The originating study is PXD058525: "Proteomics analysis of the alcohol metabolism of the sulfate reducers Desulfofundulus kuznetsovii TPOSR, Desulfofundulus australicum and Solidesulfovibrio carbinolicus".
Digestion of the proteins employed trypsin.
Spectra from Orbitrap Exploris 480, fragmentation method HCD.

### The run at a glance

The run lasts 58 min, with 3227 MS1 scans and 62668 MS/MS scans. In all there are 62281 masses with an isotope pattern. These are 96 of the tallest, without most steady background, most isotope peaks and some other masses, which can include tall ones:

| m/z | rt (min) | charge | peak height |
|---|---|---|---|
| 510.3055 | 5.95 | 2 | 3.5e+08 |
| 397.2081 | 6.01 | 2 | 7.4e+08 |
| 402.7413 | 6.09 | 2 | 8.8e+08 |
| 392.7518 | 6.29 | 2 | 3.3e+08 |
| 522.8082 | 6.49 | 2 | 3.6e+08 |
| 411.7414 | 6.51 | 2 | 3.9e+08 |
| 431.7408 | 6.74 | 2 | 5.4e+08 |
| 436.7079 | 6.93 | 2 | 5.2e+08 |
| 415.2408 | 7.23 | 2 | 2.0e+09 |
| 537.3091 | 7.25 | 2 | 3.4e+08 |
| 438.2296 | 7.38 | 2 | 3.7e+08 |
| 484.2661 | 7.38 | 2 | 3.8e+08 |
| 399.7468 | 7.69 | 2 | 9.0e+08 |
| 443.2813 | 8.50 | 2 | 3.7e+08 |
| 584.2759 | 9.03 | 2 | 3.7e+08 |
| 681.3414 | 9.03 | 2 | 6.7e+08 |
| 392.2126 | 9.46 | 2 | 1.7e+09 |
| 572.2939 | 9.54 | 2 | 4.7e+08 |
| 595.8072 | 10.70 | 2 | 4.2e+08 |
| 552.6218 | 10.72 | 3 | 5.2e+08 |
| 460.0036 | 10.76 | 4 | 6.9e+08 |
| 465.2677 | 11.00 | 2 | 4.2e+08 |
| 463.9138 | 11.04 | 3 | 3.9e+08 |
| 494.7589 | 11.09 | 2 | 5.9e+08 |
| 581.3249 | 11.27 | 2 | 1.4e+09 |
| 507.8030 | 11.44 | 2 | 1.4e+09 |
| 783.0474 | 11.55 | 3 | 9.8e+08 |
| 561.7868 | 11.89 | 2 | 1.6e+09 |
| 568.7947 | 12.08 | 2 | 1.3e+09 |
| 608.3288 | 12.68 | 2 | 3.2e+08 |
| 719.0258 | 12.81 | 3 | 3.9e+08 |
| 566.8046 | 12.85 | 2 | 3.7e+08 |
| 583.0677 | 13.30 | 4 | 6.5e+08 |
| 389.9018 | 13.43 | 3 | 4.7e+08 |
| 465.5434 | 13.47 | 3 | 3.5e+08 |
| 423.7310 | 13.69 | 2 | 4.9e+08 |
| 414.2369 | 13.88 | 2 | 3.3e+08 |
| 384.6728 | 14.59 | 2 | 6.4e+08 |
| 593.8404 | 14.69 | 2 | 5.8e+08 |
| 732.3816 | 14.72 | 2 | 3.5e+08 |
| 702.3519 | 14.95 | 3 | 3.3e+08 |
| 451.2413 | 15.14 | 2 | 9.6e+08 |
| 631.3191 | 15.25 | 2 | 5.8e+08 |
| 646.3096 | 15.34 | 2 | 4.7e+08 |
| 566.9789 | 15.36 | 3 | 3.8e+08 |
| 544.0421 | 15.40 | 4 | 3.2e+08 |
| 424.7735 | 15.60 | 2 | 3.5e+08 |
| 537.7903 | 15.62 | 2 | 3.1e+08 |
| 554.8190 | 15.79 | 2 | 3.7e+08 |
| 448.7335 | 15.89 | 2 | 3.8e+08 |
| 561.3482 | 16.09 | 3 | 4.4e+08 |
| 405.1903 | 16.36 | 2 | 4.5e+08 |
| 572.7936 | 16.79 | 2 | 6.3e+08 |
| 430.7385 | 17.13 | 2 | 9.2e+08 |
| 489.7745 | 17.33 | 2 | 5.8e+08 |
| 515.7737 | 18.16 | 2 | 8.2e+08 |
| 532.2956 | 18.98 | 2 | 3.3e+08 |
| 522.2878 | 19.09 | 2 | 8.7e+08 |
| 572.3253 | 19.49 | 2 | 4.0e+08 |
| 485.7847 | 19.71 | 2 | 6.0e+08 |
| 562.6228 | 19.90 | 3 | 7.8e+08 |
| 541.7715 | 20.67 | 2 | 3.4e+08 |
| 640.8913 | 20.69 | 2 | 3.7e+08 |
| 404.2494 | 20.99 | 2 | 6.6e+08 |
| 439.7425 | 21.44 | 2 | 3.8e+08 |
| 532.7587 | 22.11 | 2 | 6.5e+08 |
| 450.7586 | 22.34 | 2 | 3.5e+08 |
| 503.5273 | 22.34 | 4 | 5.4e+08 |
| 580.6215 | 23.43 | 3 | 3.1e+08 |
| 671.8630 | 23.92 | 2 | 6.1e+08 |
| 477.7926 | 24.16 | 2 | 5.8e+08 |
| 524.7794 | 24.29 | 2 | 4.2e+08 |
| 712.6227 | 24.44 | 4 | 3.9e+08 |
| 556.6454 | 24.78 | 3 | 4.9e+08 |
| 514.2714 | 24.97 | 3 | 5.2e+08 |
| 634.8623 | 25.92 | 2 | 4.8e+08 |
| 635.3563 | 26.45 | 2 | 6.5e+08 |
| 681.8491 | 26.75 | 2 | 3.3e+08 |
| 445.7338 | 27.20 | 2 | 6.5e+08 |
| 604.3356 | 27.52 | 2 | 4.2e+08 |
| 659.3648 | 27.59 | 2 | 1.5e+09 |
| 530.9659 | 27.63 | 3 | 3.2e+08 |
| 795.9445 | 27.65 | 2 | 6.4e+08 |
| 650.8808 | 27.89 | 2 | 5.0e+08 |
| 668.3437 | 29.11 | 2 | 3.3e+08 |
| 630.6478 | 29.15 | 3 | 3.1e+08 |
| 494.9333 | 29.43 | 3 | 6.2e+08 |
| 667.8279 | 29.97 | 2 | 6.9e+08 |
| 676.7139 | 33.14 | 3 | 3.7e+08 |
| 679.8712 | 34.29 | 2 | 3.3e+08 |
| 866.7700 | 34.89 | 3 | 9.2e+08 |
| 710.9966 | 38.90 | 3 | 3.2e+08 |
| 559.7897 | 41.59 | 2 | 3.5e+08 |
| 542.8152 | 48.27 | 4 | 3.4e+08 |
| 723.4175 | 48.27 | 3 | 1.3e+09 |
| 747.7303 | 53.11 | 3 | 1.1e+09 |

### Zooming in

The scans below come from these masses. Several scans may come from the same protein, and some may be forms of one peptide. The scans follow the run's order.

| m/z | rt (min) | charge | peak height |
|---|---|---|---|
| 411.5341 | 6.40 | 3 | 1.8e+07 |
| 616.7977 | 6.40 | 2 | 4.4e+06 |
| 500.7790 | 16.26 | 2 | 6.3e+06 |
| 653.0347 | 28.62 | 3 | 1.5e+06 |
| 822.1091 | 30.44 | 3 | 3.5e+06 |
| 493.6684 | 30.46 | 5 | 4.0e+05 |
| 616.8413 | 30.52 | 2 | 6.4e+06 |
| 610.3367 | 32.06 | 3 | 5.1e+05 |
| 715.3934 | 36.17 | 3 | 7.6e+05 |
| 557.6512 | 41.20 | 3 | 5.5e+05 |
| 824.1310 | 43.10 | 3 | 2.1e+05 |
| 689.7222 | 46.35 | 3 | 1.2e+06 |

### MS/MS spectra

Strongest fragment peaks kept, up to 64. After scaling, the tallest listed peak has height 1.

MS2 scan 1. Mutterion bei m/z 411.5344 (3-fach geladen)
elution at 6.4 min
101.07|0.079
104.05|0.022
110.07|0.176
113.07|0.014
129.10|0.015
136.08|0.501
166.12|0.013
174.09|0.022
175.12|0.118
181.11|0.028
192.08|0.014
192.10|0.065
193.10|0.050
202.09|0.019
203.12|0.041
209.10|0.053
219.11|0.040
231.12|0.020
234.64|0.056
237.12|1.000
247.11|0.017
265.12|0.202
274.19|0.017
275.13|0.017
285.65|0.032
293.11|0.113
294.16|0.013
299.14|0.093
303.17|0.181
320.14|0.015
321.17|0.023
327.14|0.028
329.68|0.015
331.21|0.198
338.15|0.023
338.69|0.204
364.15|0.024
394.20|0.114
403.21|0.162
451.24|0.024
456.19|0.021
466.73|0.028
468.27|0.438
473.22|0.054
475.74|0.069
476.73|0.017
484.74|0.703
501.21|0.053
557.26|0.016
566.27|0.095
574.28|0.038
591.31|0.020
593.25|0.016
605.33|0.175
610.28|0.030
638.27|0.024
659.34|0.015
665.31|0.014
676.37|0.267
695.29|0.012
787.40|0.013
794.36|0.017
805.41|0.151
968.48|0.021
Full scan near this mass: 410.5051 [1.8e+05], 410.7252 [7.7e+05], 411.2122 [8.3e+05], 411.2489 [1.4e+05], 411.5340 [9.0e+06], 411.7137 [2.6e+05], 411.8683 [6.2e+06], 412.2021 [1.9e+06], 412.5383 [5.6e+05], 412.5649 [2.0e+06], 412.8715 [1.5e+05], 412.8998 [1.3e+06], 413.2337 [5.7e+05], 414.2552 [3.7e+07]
First choice: TYYEAHHGVR (confidence 99%)
Protein: ATP-dependent Clp protease ATP-binding subunit ClpA (clpA, A0A4P6HKV8, Solidesulfovibrio carbinolicus)
Annotated peaks: 175.12 = y1 | 274.19 = y2 | 331.21 = y3 | 468.27 = y4 | 234.64 = y4 2+ | 605.33 = y5 | 303.17 = y5 2+ | 676.37 = y6 | 338.69 = y6 2+ | 805.41 = y7 | 403.21 = y7 2+ | 968.48 = y8 | 484.74 = y8 2+ | 566.27 = y9 2+ | 265.12 = b2 | 451.24 = y4-NH3 | 659.34 = y6-NH3 | 787.40 = y7-H2O | 394.20 = y7-H2O 2+ | 475.74 = y8-H2O 2+ | 247.11 = b2-H2O | 237.12 = a2 | 181.11 = internal AH-CO | 209.10 = internal AH | 275.13 = internal HH | 293.11 = internal YE | 299.14 = internal YY-CO | 320.14 = internal EAH-H2O | 327.14 = internal YY | 338.15 = internal EAH | 364.15 = internal YEA | 501.21 = internal YEAH | 110.07 = H immonium | 136.08 = Y immonium

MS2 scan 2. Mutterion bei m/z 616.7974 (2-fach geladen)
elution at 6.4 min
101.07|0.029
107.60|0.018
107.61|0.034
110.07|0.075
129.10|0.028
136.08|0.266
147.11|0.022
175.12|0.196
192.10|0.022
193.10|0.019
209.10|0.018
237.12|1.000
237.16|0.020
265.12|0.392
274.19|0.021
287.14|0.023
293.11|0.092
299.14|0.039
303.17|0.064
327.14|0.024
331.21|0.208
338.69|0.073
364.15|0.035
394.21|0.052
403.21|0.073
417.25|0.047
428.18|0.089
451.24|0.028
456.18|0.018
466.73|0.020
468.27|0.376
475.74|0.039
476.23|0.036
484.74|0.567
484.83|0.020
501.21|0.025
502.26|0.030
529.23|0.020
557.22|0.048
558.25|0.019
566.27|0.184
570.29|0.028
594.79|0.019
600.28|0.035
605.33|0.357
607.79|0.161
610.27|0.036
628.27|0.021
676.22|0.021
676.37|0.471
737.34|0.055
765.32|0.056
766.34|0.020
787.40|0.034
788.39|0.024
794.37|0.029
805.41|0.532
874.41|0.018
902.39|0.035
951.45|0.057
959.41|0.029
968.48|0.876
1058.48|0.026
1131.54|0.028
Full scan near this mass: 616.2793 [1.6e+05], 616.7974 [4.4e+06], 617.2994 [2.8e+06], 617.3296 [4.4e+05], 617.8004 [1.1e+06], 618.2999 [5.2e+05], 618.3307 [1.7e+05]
Same neutral mass as scan 1, at another charge and at about the same time. Shared peaks include that scan's y5 2+, y6, y6 2+, y7, y7 2+, y8, y8 2+ and y9 2+.
First choice: TYYEAHHGVR (confidence 99%)
Protein: ATP-dependent Clp protease ATP-binding subunit ClpA (clpA, A0A4P6HKV8, Solidesulfovibrio carbinolicus)
Annotated peaks: 175.12 = y1 | 274.19 = y2 | 331.21 = y3 | 468.27 = y4 | 605.33 = y5 | 303.17 = y5 2+ | 676.37 = y6 | 338.69 = y6 2+ | 805.41 = y7 | 403.21 = y7 2+ | 968.48 = y8 | 484.74 = y8 2+ | 1131.54 = y9 | 566.27 = y9 2+ | 265.12 = b2 | 428.18 = b3 | 557.22 = b4 | 628.27 = b5 | 765.32 = b6 | 902.39 = b7 | 959.41 = b8 | 1058.48 = b9 | 451.24 = y4-NH3 | 787.40 = y7-H2O | 788.39 = y7-NH3 | 394.21 = y7-H2O 2+ | 951.45 = y8-NH3 | 475.74 = y8-H2O 2+ | 476.23 = y8-NH3 2+ | 237.12 = a2 | 607.79 = prec-H2O 2+ | 209.10 = internal AH | 293.11 = internal YE | 299.14 = internal YY-CO | 327.14 = internal YY | 364.15 = internal YEA | 456.18 = internal YYE | 501.21 = internal YEAH | 110.07 = H immonium | 136.08 = Y immonium

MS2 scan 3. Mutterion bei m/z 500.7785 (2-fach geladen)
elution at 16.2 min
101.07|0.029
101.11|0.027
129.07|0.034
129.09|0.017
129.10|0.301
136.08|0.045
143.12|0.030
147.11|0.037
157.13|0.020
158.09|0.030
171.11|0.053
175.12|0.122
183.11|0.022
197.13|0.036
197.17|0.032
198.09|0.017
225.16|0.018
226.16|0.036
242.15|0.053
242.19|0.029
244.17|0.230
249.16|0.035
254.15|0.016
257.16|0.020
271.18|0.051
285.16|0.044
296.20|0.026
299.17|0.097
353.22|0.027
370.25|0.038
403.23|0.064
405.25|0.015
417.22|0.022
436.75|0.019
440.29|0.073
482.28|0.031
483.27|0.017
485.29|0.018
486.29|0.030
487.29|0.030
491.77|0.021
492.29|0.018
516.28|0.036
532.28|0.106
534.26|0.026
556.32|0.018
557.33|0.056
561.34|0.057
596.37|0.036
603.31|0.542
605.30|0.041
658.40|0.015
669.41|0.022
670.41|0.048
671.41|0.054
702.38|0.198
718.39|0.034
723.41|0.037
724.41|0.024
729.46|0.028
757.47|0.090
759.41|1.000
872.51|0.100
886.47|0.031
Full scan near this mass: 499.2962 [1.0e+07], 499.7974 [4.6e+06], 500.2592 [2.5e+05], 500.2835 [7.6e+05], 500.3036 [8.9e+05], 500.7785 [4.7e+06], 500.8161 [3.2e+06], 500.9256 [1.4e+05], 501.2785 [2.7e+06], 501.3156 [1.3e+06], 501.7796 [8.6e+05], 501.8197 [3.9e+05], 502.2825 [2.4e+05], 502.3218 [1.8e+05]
First choice: GAIGVAEVER (confidence 99%)
Protein: ATP-dependent Clp protease ATP-binding subunit ClpA (clpA, A0A4P6HKV8, Solidesulfovibrio carbinolicus)
Annotated peaks: 175.12 = y1 | 403.23 = y3 | 532.28 = y4 | 603.31 = y5 | 702.38 = y6 | 759.41 = y7 | 436.75 = y8 2+ | 129.07 = b2 | 242.15 = b3 | 299.17 = b4 | 158.09 = y1-NH3 | 101.07 = a2 | 271.18 = a4 | 491.77 = prec-H2O 2+ | 143.12 = internal IG-CO | 171.11 = internal IG
Probably mixed in: KIYGVPVPK, 2+, precursor 500.82. Ions: 147.11 = y1 | 242.19 = b2 | 244.17 = y2 | 405.25 = b3 | 440.29 = y4 | 561.34 = b5 | 658.40 = b6 | 757.47 = b7

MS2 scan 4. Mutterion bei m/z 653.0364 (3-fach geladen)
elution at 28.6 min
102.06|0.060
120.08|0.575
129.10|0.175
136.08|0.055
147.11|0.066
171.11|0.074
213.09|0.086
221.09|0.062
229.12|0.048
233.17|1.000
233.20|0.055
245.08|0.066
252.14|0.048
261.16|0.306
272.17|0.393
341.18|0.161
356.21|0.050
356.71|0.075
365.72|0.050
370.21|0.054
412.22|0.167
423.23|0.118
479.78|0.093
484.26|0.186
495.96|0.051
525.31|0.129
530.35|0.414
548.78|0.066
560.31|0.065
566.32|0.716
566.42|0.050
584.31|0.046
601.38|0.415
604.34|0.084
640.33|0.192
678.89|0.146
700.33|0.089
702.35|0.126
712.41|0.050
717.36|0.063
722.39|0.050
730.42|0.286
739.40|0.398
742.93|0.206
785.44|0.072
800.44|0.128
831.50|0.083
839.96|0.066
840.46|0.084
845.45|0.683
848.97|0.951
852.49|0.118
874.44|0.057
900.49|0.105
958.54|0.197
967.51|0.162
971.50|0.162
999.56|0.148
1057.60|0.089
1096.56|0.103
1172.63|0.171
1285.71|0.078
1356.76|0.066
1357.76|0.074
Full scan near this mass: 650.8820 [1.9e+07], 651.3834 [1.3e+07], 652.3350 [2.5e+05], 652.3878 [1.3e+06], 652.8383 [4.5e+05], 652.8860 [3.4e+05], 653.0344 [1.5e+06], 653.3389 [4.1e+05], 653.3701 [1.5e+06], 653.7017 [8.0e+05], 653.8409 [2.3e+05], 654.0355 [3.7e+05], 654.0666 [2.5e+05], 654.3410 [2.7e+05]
First choice: FLPDKAIDVIDEAGAVRK (confidence 99%)
Protein: ATP-dependent Clp protease ATP-binding subunit ClpA (clpA, A0A4P6HKV8, Solidesulfovibrio carbinolicus)
Annotated peaks: 147.11 = y1 | 530.35 = y5 | 601.38 = y6 | 730.42 = y7 | 365.72 = y7 2+ | 845.45 = y8 | 423.23 = y8 2+ | 958.54 = y9 | 479.78 = y9 2+ | 1057.60 = y10 | 1172.63 = y11 | 1285.71 = y12 | 1356.76 = y13 | 678.89 = y13 2+ | 742.93 = y14 2+ | 800.44 = y15 2+ | 848.97 = y16 2+ | 566.32 = y16 3+ | 261.16 = b2 | 900.49 = b8 | 999.56 = b9 | 129.10 = y1-H2O | 712.41 = y7-H2O | 356.71 = y7-H2O 2+ | 839.96 = y16-H2O 2+ | 840.46 = y16-NH3 2+ | 584.31 = b5-NH3 | 233.17 = a2 | 171.11 = internal AV | 213.09 = internal PD | 229.12 = internal ID | 245.08 = internal DE | 341.18 = internal PDK | 412.22 = internal PDKA | 525.31 = internal PDKAI | 640.33 = internal PDKAID | 102.06 = E immonium | 120.08 = F immonium | 1357.76 = y13 isotope

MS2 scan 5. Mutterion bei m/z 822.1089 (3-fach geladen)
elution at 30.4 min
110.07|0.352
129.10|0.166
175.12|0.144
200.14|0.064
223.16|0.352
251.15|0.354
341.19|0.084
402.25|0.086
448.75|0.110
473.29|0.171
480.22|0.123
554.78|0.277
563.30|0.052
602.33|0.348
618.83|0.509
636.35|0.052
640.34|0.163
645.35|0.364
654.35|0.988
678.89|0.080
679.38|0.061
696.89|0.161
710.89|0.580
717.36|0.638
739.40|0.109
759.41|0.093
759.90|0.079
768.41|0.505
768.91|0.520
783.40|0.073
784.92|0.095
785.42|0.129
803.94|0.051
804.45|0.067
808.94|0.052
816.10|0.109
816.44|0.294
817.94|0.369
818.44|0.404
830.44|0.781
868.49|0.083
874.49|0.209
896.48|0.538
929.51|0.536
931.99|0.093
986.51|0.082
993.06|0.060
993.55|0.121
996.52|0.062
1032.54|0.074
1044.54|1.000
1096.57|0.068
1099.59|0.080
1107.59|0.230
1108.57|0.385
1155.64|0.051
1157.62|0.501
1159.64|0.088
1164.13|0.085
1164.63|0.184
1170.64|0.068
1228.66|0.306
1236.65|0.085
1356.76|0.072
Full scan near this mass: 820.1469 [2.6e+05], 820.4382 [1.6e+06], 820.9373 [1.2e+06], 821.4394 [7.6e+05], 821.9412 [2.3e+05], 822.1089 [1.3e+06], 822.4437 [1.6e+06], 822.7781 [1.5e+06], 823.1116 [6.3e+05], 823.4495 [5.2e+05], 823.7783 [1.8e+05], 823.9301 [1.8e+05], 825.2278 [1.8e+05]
First choice: HINDRFLPDKAIDVIDEAGAVR (confidence 99%)
Protein: ATP-dependent Clp protease ATP-binding subunit ClpA (clpA, A0A4P6HKV8, Solidesulfovibrio carbinolicus)
Annotated peaks: 175.12 = y1 | 402.25 = y4 | 473.29 = y5 | 602.33 = y6 | 717.36 = y7 | 830.44 = y8 | 929.51 = y9 | 1044.54 = y10 | 1157.62 = y11 | 1228.66 = y12 | 1356.76 = y13 | 678.89 = y13 2+ | 784.92 = y15 2+ | 1107.59 = y20 2+ | 1164.13 = y21 2+ | 251.15 = b2 | 480.22 = b4 | 783.40 = b6 | 896.48 = b7 | 448.75 = b7 2+ | 554.78 = b9 2+ | 1236.65 = b10 | 618.83 = b10 2+ | 654.35 = b11 2+ | 710.89 = b12 2+ | 768.41 = b13 2+ | 817.94 = b14 2+ | 874.49 = b15 2+ | 931.99 = b16 2+ | 996.52 = b17 2+ | 645.35 = b11-H2O 2+ | 759.90 = b13-NH3 2+ | 808.94 = b14-H2O 2+ | 223.16 = a2 | 868.49 = a7 | 816.10 = prec-H2O 3+ | 816.44 = prec-NH3 3+ | 200.14 = internal KA | 341.19 = internal PDK | 110.07 = H immonium | 768.91 = b13 2+ isotope | 785.42 = y15 2+ isotope | 818.44 = b14 2+ isotope | 1164.63 = y21 2+ isotope

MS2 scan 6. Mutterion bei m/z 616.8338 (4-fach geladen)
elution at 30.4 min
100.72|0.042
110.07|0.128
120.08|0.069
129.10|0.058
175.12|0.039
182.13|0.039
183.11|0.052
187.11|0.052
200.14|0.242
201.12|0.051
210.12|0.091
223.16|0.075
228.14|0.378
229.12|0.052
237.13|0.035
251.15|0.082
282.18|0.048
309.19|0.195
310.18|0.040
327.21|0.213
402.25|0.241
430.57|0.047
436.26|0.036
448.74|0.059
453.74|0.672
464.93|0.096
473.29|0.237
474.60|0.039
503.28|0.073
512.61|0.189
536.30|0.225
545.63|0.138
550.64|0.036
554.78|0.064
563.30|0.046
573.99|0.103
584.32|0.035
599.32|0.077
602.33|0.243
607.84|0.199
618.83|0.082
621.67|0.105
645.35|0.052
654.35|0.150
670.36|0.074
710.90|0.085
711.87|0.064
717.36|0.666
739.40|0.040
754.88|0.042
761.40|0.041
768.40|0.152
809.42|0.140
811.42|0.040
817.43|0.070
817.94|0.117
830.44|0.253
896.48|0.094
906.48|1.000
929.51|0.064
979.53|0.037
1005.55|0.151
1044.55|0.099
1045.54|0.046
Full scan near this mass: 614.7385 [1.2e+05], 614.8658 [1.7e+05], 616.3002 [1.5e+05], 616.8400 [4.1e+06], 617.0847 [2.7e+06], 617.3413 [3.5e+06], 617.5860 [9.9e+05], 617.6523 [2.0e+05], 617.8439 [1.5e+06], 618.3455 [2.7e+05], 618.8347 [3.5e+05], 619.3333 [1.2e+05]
Same neutral mass as scan 5, at another charge and at about the same time. Shared peaks include that scan's y1, y4, y5, y6, y7, y8, y9 and y10.
First choice: HINDRFLPDKAIDVIDEAGAVR (confidence 99%)
Protein: ATP-dependent Clp protease ATP-binding subunit ClpA (clpA, A0A4P6HKV8, Solidesulfovibrio carbinolicus)
Annotated peaks: 175.12 = y1 | 402.25 = y4 | 473.29 = y5 | 602.33 = y6 | 717.36 = y7 | 830.44 = y8 | 929.51 = y9 | 1044.55 = y10 | 251.15 = b2 | 896.48 = b7 | 448.74 = b7 2+ | 554.78 = b9 2+ | 618.83 = b10 2+ | 654.35 = b11 2+ | 710.90 = b12 2+ | 768.40 = b13 2+ | 512.61 = b13 3+ | 817.94 = b14 2+ | 545.63 = b14 3+ | 621.67 = b16 3+ | 584.32 = y6-H2O | 906.48 = y17-NH3 2+ | 645.35 = b11-H2O 2+ | 809.42 = b14-NH3 2+ | 223.16 = a2 | 200.14 = internal KA | 201.12 = internal ID-CO | 228.14 = internal IN | 229.12 = internal ID | 110.07 = H immonium | 120.08 = F immonium

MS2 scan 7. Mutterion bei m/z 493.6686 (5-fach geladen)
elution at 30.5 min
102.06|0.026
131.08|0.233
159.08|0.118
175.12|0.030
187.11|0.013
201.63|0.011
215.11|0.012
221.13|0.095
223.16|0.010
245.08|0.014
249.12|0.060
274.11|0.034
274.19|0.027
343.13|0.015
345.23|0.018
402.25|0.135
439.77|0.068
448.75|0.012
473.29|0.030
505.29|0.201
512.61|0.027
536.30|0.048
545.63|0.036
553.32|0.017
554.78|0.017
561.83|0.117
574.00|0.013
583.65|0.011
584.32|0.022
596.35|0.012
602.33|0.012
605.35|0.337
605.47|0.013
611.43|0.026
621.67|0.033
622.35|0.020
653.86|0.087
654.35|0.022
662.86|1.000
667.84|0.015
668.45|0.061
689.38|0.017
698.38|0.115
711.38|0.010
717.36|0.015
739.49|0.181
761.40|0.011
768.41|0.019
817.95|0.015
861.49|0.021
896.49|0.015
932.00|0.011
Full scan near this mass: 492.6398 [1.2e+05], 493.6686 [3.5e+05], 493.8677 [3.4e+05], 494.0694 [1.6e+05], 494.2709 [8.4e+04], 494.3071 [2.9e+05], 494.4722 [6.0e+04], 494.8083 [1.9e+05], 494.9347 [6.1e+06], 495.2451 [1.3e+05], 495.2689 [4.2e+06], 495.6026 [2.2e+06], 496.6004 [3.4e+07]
Same neutral mass as scan 6, at another charge and at about the same time. Recurring here: that scan's b14 2+, b14 3+, b16 3+, y1, y4, y5, y6 and y7.
First choice: HINDRFLPDKAIDVIDEAGAVR (confidence 90%)
Protein: ATP-dependent Clp protease ATP-binding subunit ClpA (clpA, A0A4P6HKV8, Solidesulfovibrio carbinolicus)
Annotated peaks: 175.12 = y1 | 274.19 = y2 | 345.23 = y3 | 402.25 = y4 | 201.63 = y4 2+ | 473.29 = y5 | 602.33 = y6 | 717.36 = y7 | 896.49 = b7 | 448.75 = b7 2+ | 554.78 = b9 2+ | 654.35 = b11 2+ | 768.41 = b13 2+ | 512.61 = b13 3+ | 817.95 = b14 2+ | 545.63 = b14 3+ | 932.00 = b16 2+ | 621.67 = b16 3+ | 584.32 = y6-H2O | 223.16 = a2 | 102.06 = E immonium

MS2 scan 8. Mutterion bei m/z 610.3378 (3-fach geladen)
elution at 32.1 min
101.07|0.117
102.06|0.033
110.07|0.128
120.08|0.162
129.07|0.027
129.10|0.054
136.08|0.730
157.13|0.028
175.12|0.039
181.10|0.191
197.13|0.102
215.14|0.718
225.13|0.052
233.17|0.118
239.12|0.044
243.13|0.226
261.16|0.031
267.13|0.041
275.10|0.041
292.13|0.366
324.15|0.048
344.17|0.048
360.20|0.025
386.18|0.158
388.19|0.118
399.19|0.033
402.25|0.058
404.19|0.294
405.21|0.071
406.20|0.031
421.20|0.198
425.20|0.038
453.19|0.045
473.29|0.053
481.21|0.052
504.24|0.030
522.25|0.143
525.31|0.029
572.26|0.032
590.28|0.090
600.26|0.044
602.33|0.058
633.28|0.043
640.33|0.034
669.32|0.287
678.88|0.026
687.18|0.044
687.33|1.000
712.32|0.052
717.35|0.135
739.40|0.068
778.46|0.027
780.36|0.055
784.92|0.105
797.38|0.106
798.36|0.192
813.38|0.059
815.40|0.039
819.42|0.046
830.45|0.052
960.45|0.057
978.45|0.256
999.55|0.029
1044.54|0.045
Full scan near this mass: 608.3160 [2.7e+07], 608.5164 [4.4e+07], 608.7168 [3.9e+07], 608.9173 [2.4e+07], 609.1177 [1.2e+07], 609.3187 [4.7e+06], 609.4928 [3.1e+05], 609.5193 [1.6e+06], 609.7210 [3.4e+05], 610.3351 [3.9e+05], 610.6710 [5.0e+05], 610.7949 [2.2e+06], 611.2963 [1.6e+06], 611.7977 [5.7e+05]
Relative to scan 4, the neutral mass is about 128.10 Da lighter. Shared peaks include that scan's b2 and b9. Shifted by that mass: that scan's y5 to 402.25 (y4 here), y6 to 473.29 (y5 here), y7 to 602.33 (y6 here), y8 to 717.35 (y7 here), y9 to 830.45 (y8 here).
First choice: FLPDKAIDVIDEAGAVR (confidence 90%)
Protein: ATP-dependent Clp protease ATP-binding subunit ClpA (clpA, A0A4P6HKV8, Solidesulfovibrio carbinolicus)
Annotated peaks: 175.12 = y1 | 402.25 = y4 | 473.29 = y5 | 602.33 = y6 | 717.35 = y7 | 830.45 = y8 | 1044.54 = y10 | 678.88 = y13 2+ | 784.92 = y15 2+ | 261.16 = b2 | 999.55 = b9 | 233.17 = a2 | 102.06 = E immonium | 120.08 = F immonium

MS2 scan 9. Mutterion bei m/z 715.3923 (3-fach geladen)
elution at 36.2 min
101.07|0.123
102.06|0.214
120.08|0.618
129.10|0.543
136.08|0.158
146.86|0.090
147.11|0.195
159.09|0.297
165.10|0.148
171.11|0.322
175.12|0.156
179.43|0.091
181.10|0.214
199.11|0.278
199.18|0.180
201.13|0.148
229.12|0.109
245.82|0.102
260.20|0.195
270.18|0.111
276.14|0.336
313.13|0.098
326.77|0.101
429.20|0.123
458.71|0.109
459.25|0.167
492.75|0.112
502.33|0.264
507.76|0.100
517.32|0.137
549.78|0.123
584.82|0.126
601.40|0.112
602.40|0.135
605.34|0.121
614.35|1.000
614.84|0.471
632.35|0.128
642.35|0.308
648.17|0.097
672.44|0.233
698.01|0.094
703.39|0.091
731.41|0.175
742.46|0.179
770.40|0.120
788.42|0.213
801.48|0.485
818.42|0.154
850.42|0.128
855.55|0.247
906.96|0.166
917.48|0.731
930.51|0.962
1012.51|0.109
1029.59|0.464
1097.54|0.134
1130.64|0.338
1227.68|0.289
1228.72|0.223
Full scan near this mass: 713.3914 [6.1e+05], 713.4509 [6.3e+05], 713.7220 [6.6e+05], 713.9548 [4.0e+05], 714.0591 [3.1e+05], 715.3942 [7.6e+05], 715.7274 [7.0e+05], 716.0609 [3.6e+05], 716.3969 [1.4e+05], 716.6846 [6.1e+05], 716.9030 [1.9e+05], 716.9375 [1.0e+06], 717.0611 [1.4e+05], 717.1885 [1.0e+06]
First choice: FQKIDVGEPTVEEAVEILK (confidence 99%)
Protein: ATP-dependent Clp protease ATP-binding subunit ClpA (clpA, A0A4P6HKV8, Solidesulfovibrio carbinolicus)
Annotated peaks: 147.11 = y1 | 260.20 = y2 | 502.33 = y4 | 601.40 = y5 | 672.44 = y6 | 801.48 = y7 | 930.51 = y8 | 1029.59 = y9 | 1130.64 = y10 | 1227.68 = y11 | 614.35 = y11 2+ | 276.14 = b2 | 517.32 = b4 | 632.35 = b5 | 731.41 = b6 | 788.42 = b7 | 917.48 = b8 | 459.25 = b8 2+ | 507.76 = b9 2+ | 129.10 = y1-H2O | 605.34 = y11-H2O 2+ | 549.78 = b10-NH3 2+ | 171.11 = internal AV | 181.10 = internal PT-H2O | 199.11 = internal PT | 201.13 = internal TV | 229.12 = internal ID | 429.20 = internal VEEA | 101.07 = Q immonium | 102.06 = E immonium | 120.08 = F immonium

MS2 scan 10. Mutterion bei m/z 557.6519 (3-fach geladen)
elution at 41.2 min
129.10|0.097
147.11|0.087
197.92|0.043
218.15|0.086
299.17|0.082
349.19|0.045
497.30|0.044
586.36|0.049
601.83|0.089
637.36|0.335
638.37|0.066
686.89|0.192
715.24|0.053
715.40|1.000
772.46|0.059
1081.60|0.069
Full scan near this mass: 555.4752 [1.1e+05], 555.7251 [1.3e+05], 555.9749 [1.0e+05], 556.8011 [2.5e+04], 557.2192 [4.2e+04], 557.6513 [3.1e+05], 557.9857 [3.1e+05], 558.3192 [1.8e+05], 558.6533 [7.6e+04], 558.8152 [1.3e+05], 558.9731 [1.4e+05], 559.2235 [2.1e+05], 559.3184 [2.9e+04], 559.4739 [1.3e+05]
First choice: GAIGVAEVERVVAAMAK (confidence 99%)
Protein: ATP-dependent Clp protease ATP-binding subunit ClpA (clpA, A0A4P6HKV8, Solidesulfovibrio carbinolicus)
Annotated peaks: 147.11 = y1 | 218.15 = y2 | 349.19 = y3 | 601.83 = y11 2+ | 637.36 = y12 2+ | 686.89 = y13 2+ | 715.40 = y14 2+ | 299.17 = b4 | 1081.60 = b11 | 129.10 = y1-H2O

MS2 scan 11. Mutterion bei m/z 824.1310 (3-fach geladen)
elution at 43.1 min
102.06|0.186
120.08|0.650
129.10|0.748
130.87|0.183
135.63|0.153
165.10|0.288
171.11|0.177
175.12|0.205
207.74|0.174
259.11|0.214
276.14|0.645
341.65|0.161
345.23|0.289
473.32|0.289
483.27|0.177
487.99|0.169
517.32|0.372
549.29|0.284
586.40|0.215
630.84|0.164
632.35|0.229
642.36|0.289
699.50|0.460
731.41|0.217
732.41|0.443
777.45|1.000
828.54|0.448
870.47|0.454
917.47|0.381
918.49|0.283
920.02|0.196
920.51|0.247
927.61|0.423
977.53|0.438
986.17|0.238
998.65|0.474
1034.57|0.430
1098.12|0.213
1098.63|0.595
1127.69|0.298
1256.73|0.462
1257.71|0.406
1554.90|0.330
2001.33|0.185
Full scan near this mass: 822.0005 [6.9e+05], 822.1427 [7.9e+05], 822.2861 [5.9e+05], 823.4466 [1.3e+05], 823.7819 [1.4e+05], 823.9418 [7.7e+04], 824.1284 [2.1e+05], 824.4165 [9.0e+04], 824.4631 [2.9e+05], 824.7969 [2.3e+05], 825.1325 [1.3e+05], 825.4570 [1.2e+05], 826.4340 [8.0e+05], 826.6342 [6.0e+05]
Relative to scan 9, the neutral mass is about 326.22 Da heavier. Recurring here: scan 9's b2, b4, b5, b6 and b8. Shifted by that mass: that scan's y2 to 586.40 (y5 here), y4 to 828.54 (y7 here), y5 to 927.61 (y8 here), y6 to 998.65 (y9 here), y7 to 1127.69 (y10 here).
First choice: FQKIDVGEPTVEEAVEILKGLR (confidence 99%)
Protein: ATP-dependent Clp protease ATP-binding subunit ClpA (clpA, A0A4P6HKV8, Solidesulfovibrio carbinolicus)
Annotated peaks: 175.12 = y1 | 345.23 = y3 | 473.32 = y4 | 586.40 = y5 | 699.50 = y6 | 828.54 = y7 | 927.61 = y8 | 998.65 = y9 | 1127.69 = y10 | 1256.73 = y11 | 777.45 = y14 2+ | 870.47 = y16 2+ | 920.02 = y17 2+ | 977.53 = y18 2+ | 1098.12 = y20 2+ | 276.14 = b2 | 517.32 = b4 | 632.35 = b5 | 731.41 = b6 | 917.47 = b8 | 259.11 = b2-NH3 | 549.29 = b10-H2O 2+ | 171.11 = internal AV | 102.06 = E immonium | 120.08 = F immonium

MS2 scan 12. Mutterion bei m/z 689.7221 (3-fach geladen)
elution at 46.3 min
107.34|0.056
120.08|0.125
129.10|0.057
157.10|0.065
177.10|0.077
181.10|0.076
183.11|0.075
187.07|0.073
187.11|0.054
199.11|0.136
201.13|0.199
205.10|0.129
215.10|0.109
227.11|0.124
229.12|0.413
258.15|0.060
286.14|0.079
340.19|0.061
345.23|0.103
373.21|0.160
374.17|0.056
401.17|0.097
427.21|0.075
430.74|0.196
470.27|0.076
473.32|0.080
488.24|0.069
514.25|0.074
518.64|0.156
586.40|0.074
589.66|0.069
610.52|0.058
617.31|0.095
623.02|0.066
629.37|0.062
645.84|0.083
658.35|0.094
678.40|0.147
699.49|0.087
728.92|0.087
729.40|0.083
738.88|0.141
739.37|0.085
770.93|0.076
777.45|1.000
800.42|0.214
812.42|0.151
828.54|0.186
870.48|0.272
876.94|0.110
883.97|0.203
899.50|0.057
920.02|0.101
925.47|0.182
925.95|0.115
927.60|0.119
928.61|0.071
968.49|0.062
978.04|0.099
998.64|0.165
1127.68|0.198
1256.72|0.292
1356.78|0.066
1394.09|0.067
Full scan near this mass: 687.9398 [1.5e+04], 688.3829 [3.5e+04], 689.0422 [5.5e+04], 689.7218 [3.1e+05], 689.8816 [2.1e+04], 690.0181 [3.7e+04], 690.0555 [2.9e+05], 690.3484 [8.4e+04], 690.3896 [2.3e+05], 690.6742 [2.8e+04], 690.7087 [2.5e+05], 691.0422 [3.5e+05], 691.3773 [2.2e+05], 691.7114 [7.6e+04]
Against scan 11, the neutral mass is about 403.23 Da lighter. Shared peaks include scan 11's y7, y8, y9, y10, y11, y14 2+, y16 2+ and y17 2+. Moved by the same mass: that scan's b5 to 229.12 (b2 here), b8 to 514.25 (b5 here).
First choice: IDVGEPTVEEAVEILKGLR (confidence 99%)
Protein: ATP-dependent Clp protease ATP-binding subunit ClpA (clpA, A0A4P6HKV8, Solidesulfovibrio carbinolicus)
Annotated peaks: 345.23 = y3 | 473.32 = y4 | 586.40 = y5 | 699.49 = y6 | 828.54 = y7 | 927.60 = y8 | 998.64 = y9 | 1127.68 = y10 | 1256.72 = y11 | 678.40 = y12 2+ | 728.92 = y13 2+ | 777.45 = y14 2+ | 870.48 = y16 2+ | 920.02 = y17 2+ | 229.12 = b2 | 514.25 = b5 | 201.13 = a2 | 129.10 = internal VG-CO | 157.10 = internal VG | 181.10 = internal PT-H2O | 187.07 = internal GE | 187.11 = internal DV-CO | 199.11 = internal PT | 215.10 = internal DV | 227.11 = internal EP | 286.14 = internal VGE | 401.17 = internal DVGE

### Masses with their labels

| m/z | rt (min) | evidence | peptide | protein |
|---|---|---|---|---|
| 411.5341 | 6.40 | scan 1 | TYYEAHHGVR | clpA |
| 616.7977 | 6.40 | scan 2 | TYYEAHHGVR | clpA |
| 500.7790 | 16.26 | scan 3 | GAIGVAEVER | clpA |
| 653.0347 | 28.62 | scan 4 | FLPDKAIDVIDEAGAVRK | clpA |
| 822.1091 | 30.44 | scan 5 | HINDRFLPDKAIDVIDEAGAVR | clpA |
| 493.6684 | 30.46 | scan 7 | HINDRFLPDKAIDVIDEAGAVR | clpA |
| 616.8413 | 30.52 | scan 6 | HINDRFLPDKAIDVIDEAGAVR | clpA |
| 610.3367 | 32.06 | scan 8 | FLPDKAIDVIDEAGAVR | clpA |
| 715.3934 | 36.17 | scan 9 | FQKIDVGEPTVEEAVEILK | clpA |
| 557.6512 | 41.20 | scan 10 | GAIGVAEVERVVAAMAK | clpA |
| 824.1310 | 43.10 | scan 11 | FQKIDVGEPTVEEAVEILKGLR | clpA |
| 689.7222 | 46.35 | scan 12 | IDVGEPTVEEAVEILKGLR | clpA |

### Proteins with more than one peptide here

- Scans 1, 2, 3, 4, 5, 6, 7, 8, 9, 10, 11 and 12: 9 peptides of ATP-dependent Clp protease ATP-binding subunit ClpA (clpA, A0A4P6HKV8, Solidesulfovibrio carbinolicus). These scans cover residues 337-368, 384-406 and 414-430 of its 762 residues.